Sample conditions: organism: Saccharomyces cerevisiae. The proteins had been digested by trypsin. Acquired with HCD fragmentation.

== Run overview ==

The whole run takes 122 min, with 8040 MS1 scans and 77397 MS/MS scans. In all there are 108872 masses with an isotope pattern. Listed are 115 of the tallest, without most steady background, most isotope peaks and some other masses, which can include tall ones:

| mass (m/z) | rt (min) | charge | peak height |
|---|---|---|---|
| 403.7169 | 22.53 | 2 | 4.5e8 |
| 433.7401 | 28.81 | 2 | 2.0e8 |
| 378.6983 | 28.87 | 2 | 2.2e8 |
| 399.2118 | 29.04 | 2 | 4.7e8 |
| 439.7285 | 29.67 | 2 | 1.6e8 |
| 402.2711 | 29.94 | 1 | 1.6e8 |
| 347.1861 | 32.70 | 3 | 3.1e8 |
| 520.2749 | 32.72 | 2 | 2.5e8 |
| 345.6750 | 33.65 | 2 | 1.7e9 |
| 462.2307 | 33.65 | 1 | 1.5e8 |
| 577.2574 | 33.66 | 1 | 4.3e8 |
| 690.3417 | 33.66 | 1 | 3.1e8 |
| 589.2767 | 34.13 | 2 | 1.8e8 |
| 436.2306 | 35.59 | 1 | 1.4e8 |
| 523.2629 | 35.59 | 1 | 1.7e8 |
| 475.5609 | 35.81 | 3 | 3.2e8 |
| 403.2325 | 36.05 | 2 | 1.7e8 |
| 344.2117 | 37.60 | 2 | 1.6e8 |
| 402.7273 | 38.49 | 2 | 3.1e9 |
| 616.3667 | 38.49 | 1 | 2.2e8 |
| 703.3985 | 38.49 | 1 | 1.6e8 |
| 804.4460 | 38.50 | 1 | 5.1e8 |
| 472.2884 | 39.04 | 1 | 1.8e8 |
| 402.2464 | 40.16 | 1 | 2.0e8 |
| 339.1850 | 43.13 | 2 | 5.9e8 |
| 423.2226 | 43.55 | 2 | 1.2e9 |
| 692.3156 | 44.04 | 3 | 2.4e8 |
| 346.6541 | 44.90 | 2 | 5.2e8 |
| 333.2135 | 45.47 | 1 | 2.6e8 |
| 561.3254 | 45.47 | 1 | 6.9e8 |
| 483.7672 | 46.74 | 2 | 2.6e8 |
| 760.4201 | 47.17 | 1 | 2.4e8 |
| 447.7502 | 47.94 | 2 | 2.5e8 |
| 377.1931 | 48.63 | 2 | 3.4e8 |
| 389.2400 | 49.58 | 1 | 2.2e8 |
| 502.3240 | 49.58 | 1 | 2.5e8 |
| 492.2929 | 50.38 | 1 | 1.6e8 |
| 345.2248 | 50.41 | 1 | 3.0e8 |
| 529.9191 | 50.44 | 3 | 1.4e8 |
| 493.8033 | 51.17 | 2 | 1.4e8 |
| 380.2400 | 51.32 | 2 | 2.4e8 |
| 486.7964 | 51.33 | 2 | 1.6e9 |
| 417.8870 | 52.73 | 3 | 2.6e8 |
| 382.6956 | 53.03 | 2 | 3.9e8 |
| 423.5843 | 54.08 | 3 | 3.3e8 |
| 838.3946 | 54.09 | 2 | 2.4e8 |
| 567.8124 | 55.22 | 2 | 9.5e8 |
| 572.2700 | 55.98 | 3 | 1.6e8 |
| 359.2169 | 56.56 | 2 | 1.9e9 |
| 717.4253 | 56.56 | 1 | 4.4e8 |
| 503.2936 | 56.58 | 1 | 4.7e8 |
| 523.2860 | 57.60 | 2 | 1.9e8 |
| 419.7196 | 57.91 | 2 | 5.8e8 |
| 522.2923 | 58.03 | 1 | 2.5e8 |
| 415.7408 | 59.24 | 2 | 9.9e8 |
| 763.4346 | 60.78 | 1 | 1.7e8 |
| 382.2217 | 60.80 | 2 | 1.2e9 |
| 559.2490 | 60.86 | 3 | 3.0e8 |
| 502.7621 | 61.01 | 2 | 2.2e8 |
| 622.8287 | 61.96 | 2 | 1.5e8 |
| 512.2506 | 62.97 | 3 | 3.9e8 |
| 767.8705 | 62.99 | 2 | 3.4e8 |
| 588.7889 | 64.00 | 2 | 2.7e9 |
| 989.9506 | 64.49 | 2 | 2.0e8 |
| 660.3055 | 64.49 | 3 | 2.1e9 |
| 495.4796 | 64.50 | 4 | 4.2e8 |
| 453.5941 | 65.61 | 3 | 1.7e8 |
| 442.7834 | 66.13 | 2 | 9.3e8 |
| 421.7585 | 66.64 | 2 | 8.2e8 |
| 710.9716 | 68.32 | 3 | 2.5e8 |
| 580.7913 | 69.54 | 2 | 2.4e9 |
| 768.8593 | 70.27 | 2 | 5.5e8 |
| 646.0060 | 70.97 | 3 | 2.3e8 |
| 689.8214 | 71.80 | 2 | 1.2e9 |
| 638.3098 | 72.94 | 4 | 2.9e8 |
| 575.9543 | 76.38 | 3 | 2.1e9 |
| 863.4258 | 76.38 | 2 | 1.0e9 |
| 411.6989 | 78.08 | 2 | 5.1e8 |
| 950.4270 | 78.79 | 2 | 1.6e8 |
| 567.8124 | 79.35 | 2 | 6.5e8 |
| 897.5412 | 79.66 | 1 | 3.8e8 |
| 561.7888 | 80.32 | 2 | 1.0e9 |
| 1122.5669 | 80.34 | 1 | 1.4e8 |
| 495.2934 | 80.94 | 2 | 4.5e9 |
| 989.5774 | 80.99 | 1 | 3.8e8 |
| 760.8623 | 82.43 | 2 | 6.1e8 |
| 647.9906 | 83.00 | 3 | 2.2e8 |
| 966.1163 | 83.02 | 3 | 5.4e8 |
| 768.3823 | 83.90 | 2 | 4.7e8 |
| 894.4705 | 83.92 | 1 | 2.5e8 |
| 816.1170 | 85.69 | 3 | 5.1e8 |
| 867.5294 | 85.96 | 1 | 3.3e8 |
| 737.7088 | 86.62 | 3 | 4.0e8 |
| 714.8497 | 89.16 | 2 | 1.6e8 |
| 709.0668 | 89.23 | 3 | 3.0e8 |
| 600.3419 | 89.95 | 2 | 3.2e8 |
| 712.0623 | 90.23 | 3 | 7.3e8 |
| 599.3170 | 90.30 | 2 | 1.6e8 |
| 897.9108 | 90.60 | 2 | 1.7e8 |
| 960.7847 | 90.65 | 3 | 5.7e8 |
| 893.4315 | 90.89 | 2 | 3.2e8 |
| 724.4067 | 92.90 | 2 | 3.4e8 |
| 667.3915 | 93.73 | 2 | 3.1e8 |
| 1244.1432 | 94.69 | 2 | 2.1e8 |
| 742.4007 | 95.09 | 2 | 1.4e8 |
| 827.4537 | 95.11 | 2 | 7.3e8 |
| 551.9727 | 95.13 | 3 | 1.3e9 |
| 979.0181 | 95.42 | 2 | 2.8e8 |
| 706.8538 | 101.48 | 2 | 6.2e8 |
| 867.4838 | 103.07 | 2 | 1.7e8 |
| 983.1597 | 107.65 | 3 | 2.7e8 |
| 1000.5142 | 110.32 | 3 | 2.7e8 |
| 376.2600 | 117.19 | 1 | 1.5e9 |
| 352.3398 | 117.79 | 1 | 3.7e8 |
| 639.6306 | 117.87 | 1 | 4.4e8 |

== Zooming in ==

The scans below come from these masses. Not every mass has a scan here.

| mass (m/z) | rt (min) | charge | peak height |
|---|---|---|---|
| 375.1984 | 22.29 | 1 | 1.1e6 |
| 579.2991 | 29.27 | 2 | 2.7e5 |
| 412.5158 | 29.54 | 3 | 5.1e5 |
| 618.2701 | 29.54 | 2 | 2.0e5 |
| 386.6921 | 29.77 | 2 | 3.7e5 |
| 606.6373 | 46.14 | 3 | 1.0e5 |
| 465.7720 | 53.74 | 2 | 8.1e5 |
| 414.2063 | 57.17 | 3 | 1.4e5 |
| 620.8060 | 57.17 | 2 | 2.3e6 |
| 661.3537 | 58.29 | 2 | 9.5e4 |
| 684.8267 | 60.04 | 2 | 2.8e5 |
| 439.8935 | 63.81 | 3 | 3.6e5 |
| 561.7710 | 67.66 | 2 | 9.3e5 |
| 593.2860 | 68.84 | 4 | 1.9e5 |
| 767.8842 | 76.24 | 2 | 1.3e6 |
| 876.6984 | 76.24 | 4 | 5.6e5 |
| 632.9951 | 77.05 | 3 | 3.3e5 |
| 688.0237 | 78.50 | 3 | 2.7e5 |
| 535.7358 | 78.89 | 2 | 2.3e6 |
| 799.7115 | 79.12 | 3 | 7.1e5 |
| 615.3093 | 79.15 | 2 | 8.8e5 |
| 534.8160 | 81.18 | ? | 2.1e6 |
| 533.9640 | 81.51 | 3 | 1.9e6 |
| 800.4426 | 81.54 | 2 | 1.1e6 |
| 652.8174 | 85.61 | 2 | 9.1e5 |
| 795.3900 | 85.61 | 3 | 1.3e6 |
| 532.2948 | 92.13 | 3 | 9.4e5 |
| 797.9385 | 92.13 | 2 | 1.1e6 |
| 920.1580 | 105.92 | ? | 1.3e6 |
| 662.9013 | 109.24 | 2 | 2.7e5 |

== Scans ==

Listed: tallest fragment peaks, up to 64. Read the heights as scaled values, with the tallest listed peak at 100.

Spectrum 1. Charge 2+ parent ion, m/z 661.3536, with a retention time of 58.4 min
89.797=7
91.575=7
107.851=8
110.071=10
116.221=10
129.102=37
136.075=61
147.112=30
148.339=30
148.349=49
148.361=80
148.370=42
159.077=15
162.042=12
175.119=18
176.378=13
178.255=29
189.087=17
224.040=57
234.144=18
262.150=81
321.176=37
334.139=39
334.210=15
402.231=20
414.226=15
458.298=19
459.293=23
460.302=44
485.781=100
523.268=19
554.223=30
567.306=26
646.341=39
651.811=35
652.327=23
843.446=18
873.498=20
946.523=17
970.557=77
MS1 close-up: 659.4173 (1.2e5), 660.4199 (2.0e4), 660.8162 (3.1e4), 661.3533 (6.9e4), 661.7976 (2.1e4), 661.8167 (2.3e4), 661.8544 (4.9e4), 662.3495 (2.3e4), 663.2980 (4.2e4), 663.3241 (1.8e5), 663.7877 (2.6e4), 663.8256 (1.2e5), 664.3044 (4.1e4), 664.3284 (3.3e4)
Peaks accounted for: y(1) +K (147.112) | y(2) +S (234.144) | y(3) +S (321.176) | y(6) +PLD (646.341) | y(8) +VK (873.498) | y(9) +P (970.557) | y(9)²⁺ (485.781) | y(10)²⁺ +Y (567.306) | b(2) +ST (189.087) | y(1)-H2O (129.102) | b(3)-H2O (334.139) | Imm-Y (136.075)
Putative IDs:
* STYPVKPLDSSK	near certain, 99%

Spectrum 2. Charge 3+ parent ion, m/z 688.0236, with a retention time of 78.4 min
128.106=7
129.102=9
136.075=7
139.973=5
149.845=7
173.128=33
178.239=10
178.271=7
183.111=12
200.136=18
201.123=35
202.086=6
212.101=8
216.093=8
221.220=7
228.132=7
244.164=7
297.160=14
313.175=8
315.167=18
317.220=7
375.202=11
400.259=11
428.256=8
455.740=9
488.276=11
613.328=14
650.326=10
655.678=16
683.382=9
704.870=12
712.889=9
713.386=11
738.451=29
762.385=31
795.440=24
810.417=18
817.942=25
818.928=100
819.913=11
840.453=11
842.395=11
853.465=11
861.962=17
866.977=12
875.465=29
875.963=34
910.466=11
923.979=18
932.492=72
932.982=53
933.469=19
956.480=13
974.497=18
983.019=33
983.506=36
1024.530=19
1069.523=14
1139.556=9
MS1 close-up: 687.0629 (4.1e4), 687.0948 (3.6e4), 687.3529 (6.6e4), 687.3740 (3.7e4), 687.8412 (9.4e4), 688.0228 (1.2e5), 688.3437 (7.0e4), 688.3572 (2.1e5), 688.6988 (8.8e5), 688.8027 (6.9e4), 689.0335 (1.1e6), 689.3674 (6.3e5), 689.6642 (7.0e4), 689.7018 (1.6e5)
Peaks accounted for: y(3) +GIK (317.220) | y(8) (762.385) | y(10) +GH (956.480) | y(14)²⁺ (712.889) | y(16)²⁺ +PI (817.942) | y(19)²⁺ +PES (974.497) | b(2) +NP (212.101) | y(1)-H2O (129.102) | y(14)²⁺ isotope (713.386)
Putative IDs:
* NPESPILNLQGHGSSVN[+0.9840]GIK	likely, 70%

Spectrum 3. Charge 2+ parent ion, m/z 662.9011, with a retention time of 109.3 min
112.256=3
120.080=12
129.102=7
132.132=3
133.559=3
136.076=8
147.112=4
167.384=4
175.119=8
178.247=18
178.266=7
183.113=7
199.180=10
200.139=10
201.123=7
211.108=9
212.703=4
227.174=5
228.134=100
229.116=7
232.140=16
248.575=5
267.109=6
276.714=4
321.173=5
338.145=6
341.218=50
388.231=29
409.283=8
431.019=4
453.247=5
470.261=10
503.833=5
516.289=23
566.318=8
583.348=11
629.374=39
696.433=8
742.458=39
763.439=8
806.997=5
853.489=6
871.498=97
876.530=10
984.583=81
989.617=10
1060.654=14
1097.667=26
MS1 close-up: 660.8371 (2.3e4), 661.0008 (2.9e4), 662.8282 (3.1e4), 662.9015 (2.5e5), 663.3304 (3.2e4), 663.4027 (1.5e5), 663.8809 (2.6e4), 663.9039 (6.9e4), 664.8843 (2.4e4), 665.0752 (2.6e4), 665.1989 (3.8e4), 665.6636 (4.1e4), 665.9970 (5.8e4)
Peaks accounted for: y(1) +R (175.119) | y(2) +G (232.140) | y(4) +GV (388.231) | y(5) +Q (516.289) | y(6) +I (629.374) | y(7) +L (742.458) | y(8) +E (871.498) | y(9) +I (984.583) | y(10) +I (1097.667) | b(2) +LN (228.134) | b(3) +I (341.218) | b(5) +IE (583.348) | b(6) +L (696.433) | y(8)-H2O (853.489) | b(2)-NH3 (211.108) | b(5)-NH3 (566.318) | a(2) (200.139) | internal II-CO (199.180) | internal II (227.174) | internal NIIE (470.261)
Putative IDs:
* LNIIELIQGVGR	near certain, 99%

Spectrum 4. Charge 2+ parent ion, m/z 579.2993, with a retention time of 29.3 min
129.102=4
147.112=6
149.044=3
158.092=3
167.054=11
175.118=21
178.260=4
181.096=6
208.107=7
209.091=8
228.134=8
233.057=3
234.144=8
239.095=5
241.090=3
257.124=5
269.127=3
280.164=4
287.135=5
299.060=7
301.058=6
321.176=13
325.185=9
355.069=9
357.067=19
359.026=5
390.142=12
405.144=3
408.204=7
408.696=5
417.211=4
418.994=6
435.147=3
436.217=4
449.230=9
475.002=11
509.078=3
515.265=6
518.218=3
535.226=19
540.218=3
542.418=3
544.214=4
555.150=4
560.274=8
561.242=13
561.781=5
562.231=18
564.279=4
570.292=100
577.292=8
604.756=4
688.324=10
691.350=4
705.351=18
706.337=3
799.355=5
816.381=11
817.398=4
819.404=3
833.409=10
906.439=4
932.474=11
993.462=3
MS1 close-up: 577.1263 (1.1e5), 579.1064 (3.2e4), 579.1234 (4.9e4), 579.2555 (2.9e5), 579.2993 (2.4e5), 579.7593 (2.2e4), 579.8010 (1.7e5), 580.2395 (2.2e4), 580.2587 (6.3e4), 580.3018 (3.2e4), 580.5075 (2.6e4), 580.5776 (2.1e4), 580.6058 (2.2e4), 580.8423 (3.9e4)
Peaks accounted for: y(1) +K (147.112) | y(2) +S (234.144) | y(3) +S (321.176) | y(4) +Q (449.230) | y(5) +Q (577.292) | y(6) +Q (705.351) | y(7) +Q (833.409) | y(7)²⁺ (417.211) | y(8) +V (932.474) | y(9)²⁺ +P (515.265) | b(3) +QPV (325.185) | y(1)-H2O (129.102) | y(5)-NH3 (560.274) | y(6)-NH3 (688.324) | y(7)-NH3 (816.381) | y(7)-H2O²⁺ (408.204) | y(7)-NH3²⁺ (408.696) | b(2)-H2O (208.107) | b(2)-NH3 (209.091) | b(4)-NH3 (436.217) | b(5)-NH3 (564.279) | b(6)-H2O (691.350) | b(7)-H2O (819.404) | b(8)-H2O (906.439) | b(9)-H2O (993.462) | precursor-H2O²⁺ (570.292) | internal VQ (228.134) | internal QQ (257.124)
Putative IDs:
* QPVQQQQSSK	near certain, 99%

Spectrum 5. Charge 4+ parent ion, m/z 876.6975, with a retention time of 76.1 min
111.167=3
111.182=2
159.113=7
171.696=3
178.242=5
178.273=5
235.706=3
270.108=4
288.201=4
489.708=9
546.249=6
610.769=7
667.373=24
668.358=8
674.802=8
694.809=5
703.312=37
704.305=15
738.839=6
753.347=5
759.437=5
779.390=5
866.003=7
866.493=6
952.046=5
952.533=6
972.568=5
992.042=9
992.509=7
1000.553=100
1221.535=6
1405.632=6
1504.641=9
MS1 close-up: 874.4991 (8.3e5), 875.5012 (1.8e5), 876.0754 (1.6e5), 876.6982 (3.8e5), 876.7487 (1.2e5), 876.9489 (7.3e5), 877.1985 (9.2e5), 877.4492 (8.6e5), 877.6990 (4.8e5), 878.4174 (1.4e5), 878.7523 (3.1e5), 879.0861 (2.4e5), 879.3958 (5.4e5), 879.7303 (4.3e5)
Peaks accounted for: y(2) +IR (288.201) | y(8) (972.568) | y(13)²⁺ (759.437) | y(15)²⁺ +NV (866.003) | y(18)²⁺ +PGD (1000.553) | y(18)³⁺ (667.373) | b(8)²⁺ (489.708) | b(9)²⁺ +L (546.249) | b(10)²⁺ +E (610.769) | b(11)²⁺ +Q (674.802) | b(12) +G (1405.632) | b(12)²⁺ (703.312) | y(18)-NH3²⁺ (992.042) | b(12)-NH3²⁺ (694.809) | a(2) (159.113) | internal PGD (270.108)
Putative IDs:
* SVEMHHEQLEQGVPGDNVGFNVKNVSVK[+28.0313]EIR	long shot, 30%

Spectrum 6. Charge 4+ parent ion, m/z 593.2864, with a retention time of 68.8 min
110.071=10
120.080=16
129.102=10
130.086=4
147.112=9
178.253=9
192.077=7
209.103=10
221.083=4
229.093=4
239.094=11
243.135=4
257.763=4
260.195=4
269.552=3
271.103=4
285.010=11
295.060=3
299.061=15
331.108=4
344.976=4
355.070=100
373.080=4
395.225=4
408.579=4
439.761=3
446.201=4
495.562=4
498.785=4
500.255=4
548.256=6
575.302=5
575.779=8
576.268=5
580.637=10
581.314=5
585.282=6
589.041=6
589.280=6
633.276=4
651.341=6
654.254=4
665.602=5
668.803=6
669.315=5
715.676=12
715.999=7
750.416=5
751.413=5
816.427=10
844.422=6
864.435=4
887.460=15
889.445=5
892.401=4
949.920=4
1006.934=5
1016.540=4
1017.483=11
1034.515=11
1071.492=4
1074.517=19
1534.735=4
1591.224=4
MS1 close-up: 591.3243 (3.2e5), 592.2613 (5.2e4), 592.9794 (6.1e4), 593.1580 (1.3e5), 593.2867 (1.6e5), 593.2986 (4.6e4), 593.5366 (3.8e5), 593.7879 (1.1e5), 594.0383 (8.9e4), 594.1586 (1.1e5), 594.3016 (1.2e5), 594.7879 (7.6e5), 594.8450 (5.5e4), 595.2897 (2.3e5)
Peaks accounted for: y(1) +K (147.112) | y(2) +L (260.195) | y(7) (816.427) | y(8) +A (887.460) | y(9) +F (1034.515) | y(17)²⁺ (1017.483) | b(2) +AH (209.103) | b(9) (1071.492) | b(11)²⁺ +QH (668.803) | b(11)³⁺ (446.201) | b(15)²⁺ (892.401) | b(16)³⁺ +N (633.276) | y(1)-H2O (129.102) | y(1)-NH3 (130.086) | precursor-NH3⁴⁺ (589.041) | Imm-H (110.071) | Imm-F (120.080)
Putative IDs:
* AHQKEDNTFQHFANDNNVLK	near certain, 99%

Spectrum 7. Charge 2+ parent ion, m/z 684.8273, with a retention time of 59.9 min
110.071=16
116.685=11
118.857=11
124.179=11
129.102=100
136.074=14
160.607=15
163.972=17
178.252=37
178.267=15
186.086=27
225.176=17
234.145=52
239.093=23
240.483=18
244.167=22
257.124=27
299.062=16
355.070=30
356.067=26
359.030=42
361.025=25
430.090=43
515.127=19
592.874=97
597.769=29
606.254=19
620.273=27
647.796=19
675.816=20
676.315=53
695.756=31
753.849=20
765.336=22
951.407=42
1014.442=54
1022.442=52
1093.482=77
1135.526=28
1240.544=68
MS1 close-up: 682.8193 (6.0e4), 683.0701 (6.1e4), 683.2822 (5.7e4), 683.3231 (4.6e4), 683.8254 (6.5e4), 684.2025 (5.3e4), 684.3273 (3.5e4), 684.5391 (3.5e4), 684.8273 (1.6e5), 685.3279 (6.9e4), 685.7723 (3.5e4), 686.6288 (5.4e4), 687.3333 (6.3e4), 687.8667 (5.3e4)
Peaks accounted for: y(2) +SK (234.145) | y(6) (765.336) | y(8) +GE (951.407) | y(9) +A (1022.442) | y(10) +A (1093.482) | y(11) +F (1240.544) | y(1)-H2O (129.102) | precursor-H2O²⁺ (675.816) | precursor-NH3²⁺ (676.315)
Putative IDs:
* KFAAGELC[+71.0371]EDSK	very likely, 90%

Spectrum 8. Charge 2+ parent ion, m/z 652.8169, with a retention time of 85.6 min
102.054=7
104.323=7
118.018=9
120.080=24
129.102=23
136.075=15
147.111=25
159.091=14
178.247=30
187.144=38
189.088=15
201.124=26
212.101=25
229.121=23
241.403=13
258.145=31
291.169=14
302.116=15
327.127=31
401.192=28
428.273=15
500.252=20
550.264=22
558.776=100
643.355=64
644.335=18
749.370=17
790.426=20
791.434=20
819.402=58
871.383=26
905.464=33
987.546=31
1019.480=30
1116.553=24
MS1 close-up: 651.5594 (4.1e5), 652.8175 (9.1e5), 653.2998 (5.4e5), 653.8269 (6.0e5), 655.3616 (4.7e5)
Peaks accounted for: y(1) +K (147.111) | y(5) (643.355) | y(6) +F (790.426) | y(7) +D (905.464) | y(8) +N (1019.480) | y(9) +P (1116.553) | y(9)²⁺ (558.776) | b(2) +TS (189.088) | y(1)-H2O (129.102) | y(9)-NH3²⁺ (550.264) | a(3) (258.145) | internal PN (212.101) | Imm-F (120.080) | Imm-W (159.091) | y(6) isotope (791.434)
Putative IDs:
* TSPNDFPNWVK	near certain, 99%

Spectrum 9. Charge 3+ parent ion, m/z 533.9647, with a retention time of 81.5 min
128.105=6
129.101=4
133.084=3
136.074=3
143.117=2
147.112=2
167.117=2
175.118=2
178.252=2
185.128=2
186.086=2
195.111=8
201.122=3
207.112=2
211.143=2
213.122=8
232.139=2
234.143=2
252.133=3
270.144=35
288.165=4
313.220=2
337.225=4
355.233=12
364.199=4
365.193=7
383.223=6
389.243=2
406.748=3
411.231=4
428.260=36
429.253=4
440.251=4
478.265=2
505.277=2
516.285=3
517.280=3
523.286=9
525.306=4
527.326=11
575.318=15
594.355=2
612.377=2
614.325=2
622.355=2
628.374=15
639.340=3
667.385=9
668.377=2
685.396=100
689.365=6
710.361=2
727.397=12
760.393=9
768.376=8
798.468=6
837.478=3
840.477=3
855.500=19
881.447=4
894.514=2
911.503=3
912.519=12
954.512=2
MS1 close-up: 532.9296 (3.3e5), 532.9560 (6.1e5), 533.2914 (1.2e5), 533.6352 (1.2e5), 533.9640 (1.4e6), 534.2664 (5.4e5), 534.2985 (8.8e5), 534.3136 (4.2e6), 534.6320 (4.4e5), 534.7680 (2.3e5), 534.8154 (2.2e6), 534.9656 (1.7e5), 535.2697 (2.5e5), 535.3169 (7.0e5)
Peaks accounted for: y(1) +K (147.112) | y(2) +S (234.143) | y(4) +IM (478.265) | y(5) +P (575.318) | y(5)²⁺ (288.165) | y(6) +N (689.365) | y(7) +A (760.393) | b(5) (612.377) | b(6) +D (727.397) | b(6)²⁺ (364.199) | b(7) +I (840.477) | b(8) +A (911.503) | y(1)-H2O (129.101) | b(5)-H2O (594.355) | b(6)-NH3 (710.361)
Putative IDs:
* LKELQDIANPIMSK	very likely, 90%

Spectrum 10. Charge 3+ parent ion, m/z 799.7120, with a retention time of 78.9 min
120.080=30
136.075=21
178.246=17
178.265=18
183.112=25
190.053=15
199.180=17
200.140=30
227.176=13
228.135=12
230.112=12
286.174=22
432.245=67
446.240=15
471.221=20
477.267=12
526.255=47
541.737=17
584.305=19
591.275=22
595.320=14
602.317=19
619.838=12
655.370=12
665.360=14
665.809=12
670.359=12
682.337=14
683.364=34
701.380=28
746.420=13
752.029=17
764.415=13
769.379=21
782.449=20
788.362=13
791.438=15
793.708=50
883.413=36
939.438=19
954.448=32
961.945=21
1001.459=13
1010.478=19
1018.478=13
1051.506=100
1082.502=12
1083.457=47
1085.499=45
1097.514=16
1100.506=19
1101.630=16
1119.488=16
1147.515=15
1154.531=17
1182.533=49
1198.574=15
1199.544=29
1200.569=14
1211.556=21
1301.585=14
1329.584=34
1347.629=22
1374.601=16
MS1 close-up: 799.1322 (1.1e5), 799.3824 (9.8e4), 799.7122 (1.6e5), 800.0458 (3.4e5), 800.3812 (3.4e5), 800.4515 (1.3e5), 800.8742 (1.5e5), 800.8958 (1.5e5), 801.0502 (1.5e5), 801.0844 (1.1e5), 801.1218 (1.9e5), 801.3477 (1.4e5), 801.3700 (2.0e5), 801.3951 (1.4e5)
Peaks accounted for: y(4) (432.245) | y(5) +Y (595.320) | y(6) +S (682.337) | y(7) +S (769.379) | y(8) +N (883.413) | y(9) +A (954.448) | y(10) +P (1051.506) | y(10)²⁺ (526.255) | y(11) +F (1198.574) | y(19)²⁺ (1085.499) | b(2) +QV (228.135) | b(9) (1100.506) | b(10) +V (1199.544) | y(17)-NH3²⁺ (961.945) | b(9)-NH3 (1083.457) | b(9)-H2O²⁺ (541.737) | b(10)-NH3 (1182.533) | b(10)-H2O²⁺ (591.275) | b(11)-NH3 (1329.584) | a(2) (200.140) | precursor-H2O³⁺ (793.708) | Imm-F (120.080) | Imm-Y (136.075)
Putative IDs:
* QVDDEDRLEVFPANSSYPSTK	near certain, 99%

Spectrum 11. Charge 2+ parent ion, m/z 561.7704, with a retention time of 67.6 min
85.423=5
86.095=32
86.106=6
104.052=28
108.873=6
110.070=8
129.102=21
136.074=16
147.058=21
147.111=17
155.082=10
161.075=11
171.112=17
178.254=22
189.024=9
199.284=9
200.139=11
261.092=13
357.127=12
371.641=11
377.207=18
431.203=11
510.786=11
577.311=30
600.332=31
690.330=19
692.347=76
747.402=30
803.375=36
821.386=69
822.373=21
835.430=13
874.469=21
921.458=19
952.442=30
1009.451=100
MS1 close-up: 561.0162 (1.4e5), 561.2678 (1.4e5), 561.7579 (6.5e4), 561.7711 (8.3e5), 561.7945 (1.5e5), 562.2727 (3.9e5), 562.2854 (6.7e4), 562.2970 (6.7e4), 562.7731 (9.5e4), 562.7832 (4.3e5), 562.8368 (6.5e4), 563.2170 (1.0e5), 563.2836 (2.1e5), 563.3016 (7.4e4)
Peaks accounted for: y(1) +K (147.111) | y(3) +TE (377.207) | y(5) +SL (577.311) | y(6) +N[+0.9840] (692.347) | y(7) +E (821.386) | y(8) +M (952.442) | y(9) +G (1009.451) | b(2) +LG (171.112) | b(4) +ME (431.203) | y(1)-H2O (129.102) | y(7)-H2O (803.375) | internal ME (261.092) | Imm-L/I (86.095) | Imm-M (104.052)
Putative IDs:
* LGMEN[+0.9840]SLTEK	near certain, 98%

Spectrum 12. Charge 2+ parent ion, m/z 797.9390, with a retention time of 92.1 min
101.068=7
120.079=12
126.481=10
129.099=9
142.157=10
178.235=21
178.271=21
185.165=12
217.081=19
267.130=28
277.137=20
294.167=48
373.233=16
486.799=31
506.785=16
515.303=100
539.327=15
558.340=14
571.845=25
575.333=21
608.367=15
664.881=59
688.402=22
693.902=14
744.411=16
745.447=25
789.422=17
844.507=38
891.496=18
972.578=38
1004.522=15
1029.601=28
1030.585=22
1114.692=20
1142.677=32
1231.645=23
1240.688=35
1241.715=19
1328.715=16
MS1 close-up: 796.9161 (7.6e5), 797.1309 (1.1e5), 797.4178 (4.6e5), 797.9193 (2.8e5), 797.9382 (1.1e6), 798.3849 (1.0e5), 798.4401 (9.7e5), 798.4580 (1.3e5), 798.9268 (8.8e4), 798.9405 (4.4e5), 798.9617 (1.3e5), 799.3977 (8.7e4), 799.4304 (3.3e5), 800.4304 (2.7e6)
Peaks accounted for: y(2) +TF (267.130) | b(2) +HR (294.167) | b(5) +PIA (575.333) | b(7) +LG (745.447) | b(7)²⁺ (373.233) | b(8) +V (844.507) | b(9) +Q (972.578) | b(9)²⁺ (486.799) | b(10) +G (1029.601) | b(10)²⁺ (515.303) | b(11) +L (1142.677) | b(11)²⁺ (571.845) | b(13)²⁺ +AD (664.881) | b(2)-NH3 (277.137) | b(10)-NH3²⁺ (506.785) | a(11) (1114.692) | precursor-NH3²⁺ (789.422) | internal DT (217.081) | Imm-F (120.079)
Putative IDs:
* HRPIALGVQGLADTF	near certain, 99%

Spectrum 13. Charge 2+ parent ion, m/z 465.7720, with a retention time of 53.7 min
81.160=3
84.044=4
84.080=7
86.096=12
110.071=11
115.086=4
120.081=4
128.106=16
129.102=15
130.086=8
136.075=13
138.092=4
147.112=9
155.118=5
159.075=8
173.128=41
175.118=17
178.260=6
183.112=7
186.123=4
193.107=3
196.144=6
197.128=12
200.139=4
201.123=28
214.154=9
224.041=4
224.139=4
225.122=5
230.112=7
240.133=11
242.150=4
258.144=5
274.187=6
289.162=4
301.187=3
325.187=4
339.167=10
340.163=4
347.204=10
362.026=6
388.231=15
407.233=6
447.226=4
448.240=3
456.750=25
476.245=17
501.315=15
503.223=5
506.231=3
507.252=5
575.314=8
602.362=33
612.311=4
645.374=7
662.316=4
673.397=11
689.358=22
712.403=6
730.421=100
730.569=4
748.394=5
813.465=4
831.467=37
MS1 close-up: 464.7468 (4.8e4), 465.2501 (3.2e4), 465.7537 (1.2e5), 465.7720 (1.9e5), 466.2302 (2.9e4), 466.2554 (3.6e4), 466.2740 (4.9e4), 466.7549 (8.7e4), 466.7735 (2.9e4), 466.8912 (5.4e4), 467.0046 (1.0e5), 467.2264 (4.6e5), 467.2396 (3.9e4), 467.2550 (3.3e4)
Peaks accounted for: y(1) +R (175.118) | y(2) +N (289.162) | y(3) +V (388.231) | y(4) +I (501.315) | y(5) +T (602.362) | y(6) +A (673.397) | y(7) +G (730.421) | y(8) +T (831.467) | b(2) +VT (201.123) | b(3) +G (258.144) | y(7)-H2O (712.403) | y(8)-H2O (813.465) | y(8)-H2O²⁺ (407.233) | b(2)-H2O (183.112) | b(3)-H2O (240.133) | a(2) (173.128) | internal TG (159.075) | internal TGA (230.112) | Imm-L/I (86.096)
Putative IDs:
* VTGATIVNR	near certain, 99%

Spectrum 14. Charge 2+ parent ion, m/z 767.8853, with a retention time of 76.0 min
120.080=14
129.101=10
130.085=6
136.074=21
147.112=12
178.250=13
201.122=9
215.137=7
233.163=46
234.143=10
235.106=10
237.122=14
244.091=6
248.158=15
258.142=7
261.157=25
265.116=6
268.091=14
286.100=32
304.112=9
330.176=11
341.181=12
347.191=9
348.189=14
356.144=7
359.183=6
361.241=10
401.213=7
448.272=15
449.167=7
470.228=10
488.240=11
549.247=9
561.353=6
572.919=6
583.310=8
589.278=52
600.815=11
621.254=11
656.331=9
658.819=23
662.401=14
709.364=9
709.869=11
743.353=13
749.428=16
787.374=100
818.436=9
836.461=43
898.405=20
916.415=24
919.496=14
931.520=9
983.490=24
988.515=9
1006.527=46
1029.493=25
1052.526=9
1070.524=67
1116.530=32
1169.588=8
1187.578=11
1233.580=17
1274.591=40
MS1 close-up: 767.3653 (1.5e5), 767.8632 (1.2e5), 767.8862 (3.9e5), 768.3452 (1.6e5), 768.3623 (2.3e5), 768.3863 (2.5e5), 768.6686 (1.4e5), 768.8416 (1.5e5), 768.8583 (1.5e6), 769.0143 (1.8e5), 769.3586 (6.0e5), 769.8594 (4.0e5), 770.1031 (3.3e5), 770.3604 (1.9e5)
Peaks accounted for: y(1) +K (147.112) | y(2) +S (234.143) | y(5) +PEE (589.278) | y(7) +PT (787.374) | y(8) +E (916.415) | y(9) +L (1029.493) | y(10) +S (1116.530) | y(11) +A (1187.578) | y(12) +S (1274.591) | b(2) +IF (261.157) | b(3) +S (348.189) | y(1)-H2O (129.101) | y(1)-NH3 (130.085) | y(8)-H2O (898.405) | b(3)-H2O (330.176) | b(4)-H2O (401.213) | b(5)-H2O (488.240) | a(2) (233.163) | internal SL (201.122) | internal FS (235.106) | internal PEE (356.144) | Imm-F (120.080)
Putative IDs:
* IFSASLEPTPEESK	near certain, 99%
Looks chimeric with: DSTYSM[+15.9949]SSTLSLTK, 2+, precursor 768.86. Ions: y(2) (248.158) | b(3) (304.112) | y(3) (361.241) | y(4) (448.272) | y(5) (561.353) | y(6) (662.401) | y(7) (749.428) | y(8) (836.461) | y(10) (1070.524)

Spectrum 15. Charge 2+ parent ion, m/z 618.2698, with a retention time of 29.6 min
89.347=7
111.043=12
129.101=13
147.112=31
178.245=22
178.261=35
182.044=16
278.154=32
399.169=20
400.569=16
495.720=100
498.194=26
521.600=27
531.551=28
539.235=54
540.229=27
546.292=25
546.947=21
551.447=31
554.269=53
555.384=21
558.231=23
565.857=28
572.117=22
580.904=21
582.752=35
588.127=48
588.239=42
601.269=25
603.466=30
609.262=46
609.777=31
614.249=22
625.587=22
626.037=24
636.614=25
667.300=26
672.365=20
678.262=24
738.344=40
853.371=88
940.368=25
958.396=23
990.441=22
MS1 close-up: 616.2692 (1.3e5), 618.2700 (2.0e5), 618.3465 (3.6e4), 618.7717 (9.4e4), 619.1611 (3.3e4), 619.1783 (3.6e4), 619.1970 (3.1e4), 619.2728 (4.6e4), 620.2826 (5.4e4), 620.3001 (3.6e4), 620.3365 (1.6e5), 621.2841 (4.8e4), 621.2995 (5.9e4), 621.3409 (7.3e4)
Peaks accounted for: y(1) +K (147.112) | y(2) +M (278.154) | y(6) (667.300) | y(7) +A (738.344) | y(8) +D (853.371) | y(9) +H (990.441) | y(9)²⁺ (495.720) | y(10)²⁺ +S (539.235) | y(11)²⁺ +S (582.752) | b(5) (498.194) | b(10) (958.396) | y(1)-H2O (129.101) | b(10)-H2O (940.368) | precursor-H2O²⁺ (609.262)
Putative IDs:
* ASSHDASNTSMK	near certain, 99%

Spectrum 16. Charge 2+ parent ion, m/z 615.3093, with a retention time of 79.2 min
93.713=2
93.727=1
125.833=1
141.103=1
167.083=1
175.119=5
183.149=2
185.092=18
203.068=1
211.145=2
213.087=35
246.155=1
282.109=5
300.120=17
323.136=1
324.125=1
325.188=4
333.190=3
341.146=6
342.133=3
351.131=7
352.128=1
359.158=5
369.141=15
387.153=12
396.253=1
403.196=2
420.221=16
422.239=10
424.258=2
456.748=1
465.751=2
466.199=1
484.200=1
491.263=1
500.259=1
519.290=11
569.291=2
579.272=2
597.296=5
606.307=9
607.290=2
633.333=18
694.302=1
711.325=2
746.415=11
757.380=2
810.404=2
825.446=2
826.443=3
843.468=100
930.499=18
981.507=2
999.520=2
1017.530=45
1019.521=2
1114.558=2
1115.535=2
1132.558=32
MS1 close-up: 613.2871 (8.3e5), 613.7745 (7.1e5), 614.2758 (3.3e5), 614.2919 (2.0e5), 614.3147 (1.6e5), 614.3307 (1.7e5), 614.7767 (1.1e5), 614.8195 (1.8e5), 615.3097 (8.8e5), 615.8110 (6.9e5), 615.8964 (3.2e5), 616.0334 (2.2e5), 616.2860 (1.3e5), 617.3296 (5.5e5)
Peaks accounted for: y(1) +R (175.119) | y(2) +A (246.155) | y(3) +S (333.190) | y(4) +S (420.221) | y(5) +V (519.290) | y(6) +N (633.333) | y(7) +L (746.415) | y(8) +P (843.468) | y(8)²⁺ (422.239) | y(9) +S (930.499) | y(9)²⁺ (465.751) | y(10) +S (1017.530) | y(11) +D (1132.558) | b(2) +PD (213.087) | b(3) +S (300.120) | b(4) +S (387.153) | b(5) +P (484.200) | b(6) +L (597.296) | b(7) +N (711.325) | b(8) +V (810.404) | y(4)-NH3 (403.196) | y(8)-H2O (825.446) | y(8)-NH3 (826.443) | y(9)-H2O²⁺ (456.748) | y(10)-H2O (999.520) | y(10)-H2O²⁺ (500.259) | y(11)-H2O (1114.558) | y(11)-NH3 (1115.535) | b(3)-H2O (282.109) | b(4)-H2O (369.141) | b(5)-H2O (466.199) | b(6)-H2O (579.272) | b(7)-NH3 (694.302) | a(2) (185.092) | a(4) (359.158) | a(6) (569.291) | precursor-H2O²⁺ (606.307) | internal PL-CO (183.149) | internal PL (211.145) | internal PLN (325.188) | internal PLNV (424.258)
Putative IDs:
* PDSSPLNVSSAR	near certain, 99%

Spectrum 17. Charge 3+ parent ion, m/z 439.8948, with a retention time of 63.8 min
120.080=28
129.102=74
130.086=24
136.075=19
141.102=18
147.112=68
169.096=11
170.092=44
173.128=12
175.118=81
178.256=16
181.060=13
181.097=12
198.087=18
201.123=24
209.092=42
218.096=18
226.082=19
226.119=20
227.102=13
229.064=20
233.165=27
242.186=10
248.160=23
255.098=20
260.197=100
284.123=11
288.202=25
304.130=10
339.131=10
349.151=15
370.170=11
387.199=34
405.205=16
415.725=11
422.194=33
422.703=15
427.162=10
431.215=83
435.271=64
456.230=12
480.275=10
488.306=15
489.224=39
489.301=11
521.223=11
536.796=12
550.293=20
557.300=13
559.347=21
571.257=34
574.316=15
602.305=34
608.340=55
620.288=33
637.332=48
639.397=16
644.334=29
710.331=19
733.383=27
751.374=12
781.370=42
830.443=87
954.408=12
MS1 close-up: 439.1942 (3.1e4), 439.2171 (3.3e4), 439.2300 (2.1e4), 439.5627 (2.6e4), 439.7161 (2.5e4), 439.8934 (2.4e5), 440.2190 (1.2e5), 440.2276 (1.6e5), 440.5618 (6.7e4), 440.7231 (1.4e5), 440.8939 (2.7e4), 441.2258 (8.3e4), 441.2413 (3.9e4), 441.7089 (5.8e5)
Peaks accounted for: y(1) +K (147.112) | y(2) +L (260.197) | y(4) +LD (488.306) | y(5) +A (559.347) | y(6) +C[+71.0371] (733.383) | y(7) +P (830.443) | y(7)²⁺ (415.725) | y(9)²⁺ +NK (536.796) | y(10)²⁺ +M (602.305) | y(1)-H2O (129.102) | y(1)-NH3 (130.086) | y(2)-H2O (242.186) | b(2)-NH3 (229.064) | b(9)-NH3²⁺ (521.223) | a(2) (218.096) | internal PC[+71.0371]AL (456.230) | internal PC[+71.0371]ALD (571.257)
Putative IDs:
* NMNKPC[+71.0371]ALDLK	very likely, 90%

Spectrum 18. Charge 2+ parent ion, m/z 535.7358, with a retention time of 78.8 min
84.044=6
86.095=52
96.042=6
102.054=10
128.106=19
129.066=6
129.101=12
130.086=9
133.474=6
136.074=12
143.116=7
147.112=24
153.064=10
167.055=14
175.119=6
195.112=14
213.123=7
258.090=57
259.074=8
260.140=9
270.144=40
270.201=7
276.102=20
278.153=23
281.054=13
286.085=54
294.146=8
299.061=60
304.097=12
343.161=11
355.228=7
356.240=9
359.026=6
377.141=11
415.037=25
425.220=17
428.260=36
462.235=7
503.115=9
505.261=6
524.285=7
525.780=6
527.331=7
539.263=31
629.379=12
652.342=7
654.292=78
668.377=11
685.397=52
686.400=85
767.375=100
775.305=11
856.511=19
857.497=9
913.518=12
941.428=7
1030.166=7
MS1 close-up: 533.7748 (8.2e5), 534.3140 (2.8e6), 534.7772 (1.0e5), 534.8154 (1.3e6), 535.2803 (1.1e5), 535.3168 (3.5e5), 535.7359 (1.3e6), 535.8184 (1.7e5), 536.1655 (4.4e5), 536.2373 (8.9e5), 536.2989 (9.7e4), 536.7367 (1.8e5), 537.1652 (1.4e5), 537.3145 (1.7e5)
Peaks accounted for: y(1) +K (147.112) | y(2) +M (278.153) | y(3) +F (425.220) | y(4) +N (539.263) | y(5) +D (654.292) | y(6) +L (767.375) | y(7) +C[+71.0371] (941.428) | b(2) +EC[+71.0371] (304.097) | y(1)-H2O (129.101) | y(1)-NH3 (130.086) | y(2)-H2O (260.140) | b(2)-H2O (286.085) | b(6)-H2O (775.305) | a(1) (102.054) | a(2) (276.102) | internal LDN (343.161) | Imm-E-H2O (84.044) | Imm-L/I (86.095)
Putative IDs:
* EC[+71.0371]LDNFMK	very likely, 90%

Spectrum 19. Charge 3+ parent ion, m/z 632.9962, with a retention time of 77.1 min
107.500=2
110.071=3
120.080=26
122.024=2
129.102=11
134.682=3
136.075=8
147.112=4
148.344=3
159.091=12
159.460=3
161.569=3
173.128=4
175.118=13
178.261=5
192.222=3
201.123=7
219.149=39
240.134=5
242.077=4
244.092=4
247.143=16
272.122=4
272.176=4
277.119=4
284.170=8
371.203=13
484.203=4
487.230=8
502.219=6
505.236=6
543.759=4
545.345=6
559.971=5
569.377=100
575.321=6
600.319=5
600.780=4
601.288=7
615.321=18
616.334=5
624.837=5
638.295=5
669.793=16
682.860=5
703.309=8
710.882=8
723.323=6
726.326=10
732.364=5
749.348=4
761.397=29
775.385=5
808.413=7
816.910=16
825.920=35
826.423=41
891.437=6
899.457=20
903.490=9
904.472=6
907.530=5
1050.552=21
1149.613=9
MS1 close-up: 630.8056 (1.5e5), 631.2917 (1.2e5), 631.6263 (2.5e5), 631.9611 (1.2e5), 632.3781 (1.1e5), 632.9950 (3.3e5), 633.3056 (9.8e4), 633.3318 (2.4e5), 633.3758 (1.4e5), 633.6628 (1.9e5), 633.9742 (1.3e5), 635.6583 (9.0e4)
Peaks accounted for: y(1) +R (175.118) | y(4) +KLE (545.345) | y(6) +DD (775.385) | y(7) +K (903.490) | y(8) +F (1050.552) | y(9) +V (1149.613) | y(9)²⁺ (575.321) | y(12)²⁺ +GDV (710.882) | y(13)²⁺ +T (761.397) | y(14)²⁺ +E (825.920) | y(15)²⁺ +F (899.457) | b(2) +VF (247.143) | y(10)-NH3²⁺ (616.334) | y(14)-H2O²⁺ (816.910) | b(13)-NH3²⁺ (732.364) | a(2) (219.149) | internal GDV (272.122) | Imm-F (120.080) | y(14)²⁺ isotope (826.423)
Putative IDs:
* VFETGDVVFKDDKLER	near certain, 99%

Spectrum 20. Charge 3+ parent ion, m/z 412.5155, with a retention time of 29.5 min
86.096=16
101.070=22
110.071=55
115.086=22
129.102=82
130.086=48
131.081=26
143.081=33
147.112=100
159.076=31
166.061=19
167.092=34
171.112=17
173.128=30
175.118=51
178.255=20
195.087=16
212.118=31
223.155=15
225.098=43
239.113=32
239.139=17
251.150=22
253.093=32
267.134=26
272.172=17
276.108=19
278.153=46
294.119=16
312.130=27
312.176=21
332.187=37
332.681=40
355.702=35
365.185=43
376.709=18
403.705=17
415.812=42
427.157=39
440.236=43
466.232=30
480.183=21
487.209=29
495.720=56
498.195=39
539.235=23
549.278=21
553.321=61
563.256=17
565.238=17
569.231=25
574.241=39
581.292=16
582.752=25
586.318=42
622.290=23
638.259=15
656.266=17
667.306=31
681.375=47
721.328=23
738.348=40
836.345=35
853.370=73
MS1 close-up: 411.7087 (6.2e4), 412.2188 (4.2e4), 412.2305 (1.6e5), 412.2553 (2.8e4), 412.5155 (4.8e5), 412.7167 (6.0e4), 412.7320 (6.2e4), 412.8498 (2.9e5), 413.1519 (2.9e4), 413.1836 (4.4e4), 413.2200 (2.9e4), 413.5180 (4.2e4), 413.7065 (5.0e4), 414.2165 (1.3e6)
Same neutral mass as scan 15, at another charge and at about the same time. Recurring here: scan 15's y(1), y(2), y(6), y(7), y(8), y(9)²⁺, y(10)²⁺ and y(11)²⁺.
Peaks accounted for: y(1) +K (147.112) | y(2) +M (278.153) | y(3) +S (365.185) | y(4) +T (466.232) | y(6) +SN (667.306) | y(7) +A (738.348) | y(8) +D (853.370) | y(9)²⁺ +H (495.720) | y(10)²⁺ +S (539.235) | y(11)²⁺ +S (582.752) | b(2) +AS (159.076) | b(5) +SHD (498.195) | b(6) +A (569.231) | b(7) +S (656.266) | y(1)-H2O (129.102) | y(1)-NH3 (130.086) | y(8)-NH3 (836.345) | y(9)-NH3²⁺ (487.209) | y(11)-NH3²⁺ (574.241) | b(5)-H2O (480.183) | b(7)-H2O (638.259) | a(2) (131.081) | internal SH (225.098) | internal HD (253.093) | internal SSH-H2O (294.119) | internal SSH (312.130) | internal SSHD (427.157) | Imm-H (110.071)
Putative IDs:
* ASSHDASNTSMK	near certain, 99%

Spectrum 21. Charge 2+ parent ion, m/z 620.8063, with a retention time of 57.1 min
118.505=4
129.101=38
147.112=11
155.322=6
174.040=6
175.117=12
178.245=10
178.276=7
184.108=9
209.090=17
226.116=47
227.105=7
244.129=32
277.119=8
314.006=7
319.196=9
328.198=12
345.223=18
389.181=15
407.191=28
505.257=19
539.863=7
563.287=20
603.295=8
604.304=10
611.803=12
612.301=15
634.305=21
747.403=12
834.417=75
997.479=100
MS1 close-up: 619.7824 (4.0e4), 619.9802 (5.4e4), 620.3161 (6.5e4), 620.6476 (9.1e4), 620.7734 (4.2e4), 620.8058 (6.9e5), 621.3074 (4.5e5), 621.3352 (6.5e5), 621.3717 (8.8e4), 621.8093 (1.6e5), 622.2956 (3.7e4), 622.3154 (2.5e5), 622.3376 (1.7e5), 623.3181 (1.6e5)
Peaks accounted for: y(1) +K (147.112) | y(3) +AT (319.196) | y(5) +AD (505.257) | y(6) +E (634.305) | y(8) +SL (834.417) | y(9) +Y (997.479) | y(10)²⁺ +K (563.287) | b(2) +DK (244.129) | b(3) +Y (407.191) | y(1)-H2O (129.101) | b(2)-H2O (226.116) | b(2)-NH3 (227.105) | b(3)-H2O (389.181) | precursor-H2O²⁺ (611.803) | precursor-H2O²⁺ isotope (612.301)
Putative IDs:
* DKYSLEADATK	near certain, 99%

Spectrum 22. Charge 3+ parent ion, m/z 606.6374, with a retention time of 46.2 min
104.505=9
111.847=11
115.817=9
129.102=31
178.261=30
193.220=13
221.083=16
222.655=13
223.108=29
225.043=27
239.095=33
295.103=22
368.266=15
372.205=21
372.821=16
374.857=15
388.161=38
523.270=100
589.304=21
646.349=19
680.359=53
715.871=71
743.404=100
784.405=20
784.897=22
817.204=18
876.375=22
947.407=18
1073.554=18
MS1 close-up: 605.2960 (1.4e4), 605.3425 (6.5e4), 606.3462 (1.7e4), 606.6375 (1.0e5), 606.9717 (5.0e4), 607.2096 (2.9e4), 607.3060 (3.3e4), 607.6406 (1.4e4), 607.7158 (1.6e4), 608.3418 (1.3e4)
Peaks accounted for: y(5) (646.349) | y(6) +P (743.404) | y(6)²⁺ (372.205) | y(12)²⁺ (680.359) | y(13)²⁺ +A (715.871) | y(14)²⁺ +H (784.405) | y(14)³⁺ (523.270) | b(3) +SYH (388.161) | b(8) (876.375) | b(9) +A (947.407) | a(2) (223.108)
Putative IDs:
* SYHAASQMAKPEDVKR	very likely, 90%

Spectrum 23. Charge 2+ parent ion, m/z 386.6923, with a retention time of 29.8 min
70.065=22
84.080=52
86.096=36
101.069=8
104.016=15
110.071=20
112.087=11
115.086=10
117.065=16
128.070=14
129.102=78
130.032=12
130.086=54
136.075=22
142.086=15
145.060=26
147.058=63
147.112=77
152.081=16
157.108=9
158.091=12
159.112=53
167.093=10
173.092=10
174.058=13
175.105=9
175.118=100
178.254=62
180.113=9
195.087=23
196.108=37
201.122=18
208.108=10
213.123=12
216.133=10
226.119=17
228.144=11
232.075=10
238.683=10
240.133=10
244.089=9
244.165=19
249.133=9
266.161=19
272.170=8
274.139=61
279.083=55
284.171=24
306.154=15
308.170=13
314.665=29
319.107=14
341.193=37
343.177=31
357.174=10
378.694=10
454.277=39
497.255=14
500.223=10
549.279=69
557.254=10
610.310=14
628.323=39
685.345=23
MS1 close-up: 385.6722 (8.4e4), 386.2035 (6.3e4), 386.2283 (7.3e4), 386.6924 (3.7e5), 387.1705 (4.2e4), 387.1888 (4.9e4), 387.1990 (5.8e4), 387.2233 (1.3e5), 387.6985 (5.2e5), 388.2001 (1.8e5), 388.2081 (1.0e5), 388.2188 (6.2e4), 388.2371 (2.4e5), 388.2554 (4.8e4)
Peaks accounted for: y(1) +K (147.112) | y(2) +H (284.171) | y(3) +G (341.193) | y(4) +L (454.277) | y(5) +C[+71.0371] (628.323) | y(5)²⁺ (314.665) | y(6) +G (685.345) | y(6)²⁺ (343.177) | b(2) +SG (145.060) | b(3) +C[+71.0371] (319.107) | y(1)-H2O (129.102) | y(1)-NH3 (130.086) | y(2)-H2O (266.161) | y(5)-NH3²⁺ (306.154) | a(2) (117.065) | internal LGH (308.170) | Imm-K-NH3 (84.080) | Imm-L/I (86.096) | Imm-H (110.071)
Putative IDs:
* SGC[+71.0371]LGHK	very likely, 90%

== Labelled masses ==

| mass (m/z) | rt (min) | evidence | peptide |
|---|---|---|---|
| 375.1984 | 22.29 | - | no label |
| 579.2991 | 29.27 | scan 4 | QPVQQQQSSK |
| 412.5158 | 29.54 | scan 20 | ASSHDASNTSMK |
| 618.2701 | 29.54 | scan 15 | ASSHDASNTSMK |
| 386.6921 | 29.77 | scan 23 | SGC[+71.0371]LGHK |
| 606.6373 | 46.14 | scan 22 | SYHAASQMAKPEDVKR |
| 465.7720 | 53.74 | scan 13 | VTGATIVNR |
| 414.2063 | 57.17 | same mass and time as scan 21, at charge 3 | DKYSLEADATK |
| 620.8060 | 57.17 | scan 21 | DKYSLEADATK |
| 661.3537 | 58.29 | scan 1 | STYPVKPLDSSK |
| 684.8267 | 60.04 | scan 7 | KFAAGELC[+71.0371]EDSK |
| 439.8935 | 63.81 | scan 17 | NMNKPC[+71.0371]ALDLK |
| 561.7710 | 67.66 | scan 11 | LGMEN[+0.9840]SLTEK |
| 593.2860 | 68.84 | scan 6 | AHQKEDNTFQHFANDNNVLK |
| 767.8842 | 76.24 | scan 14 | IFSASLEPTPEESK |
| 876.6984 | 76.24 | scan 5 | SVEMHHEQLEQGVPGDNVGFNVKNVSVK[+28.0313]EIR (only a guess) |
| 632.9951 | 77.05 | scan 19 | VFETGDVVFKDDKLER |
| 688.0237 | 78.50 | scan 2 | NPESPILNLQGHGSSVN[+0.9840]GIK (uncertain) |
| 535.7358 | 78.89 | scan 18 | EC[+71.0371]LDNFMK |
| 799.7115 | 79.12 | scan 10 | QVDDEDRLEVFPANSSYPSTK |
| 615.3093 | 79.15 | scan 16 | PDSSPLNVSSAR |
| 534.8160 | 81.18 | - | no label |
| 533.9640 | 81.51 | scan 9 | LKELQDIANPIMSK |
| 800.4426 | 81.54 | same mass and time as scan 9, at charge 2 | LKELQDIANPIMSK |
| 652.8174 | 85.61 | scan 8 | TSPNDFPNWVK |
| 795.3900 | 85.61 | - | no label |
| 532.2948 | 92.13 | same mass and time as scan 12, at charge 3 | HRPIALGVQGLADTF |
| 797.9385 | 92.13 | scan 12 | HRPIALGVQGLADTF |
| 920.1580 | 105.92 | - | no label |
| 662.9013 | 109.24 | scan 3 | LNIIELIQGVGR |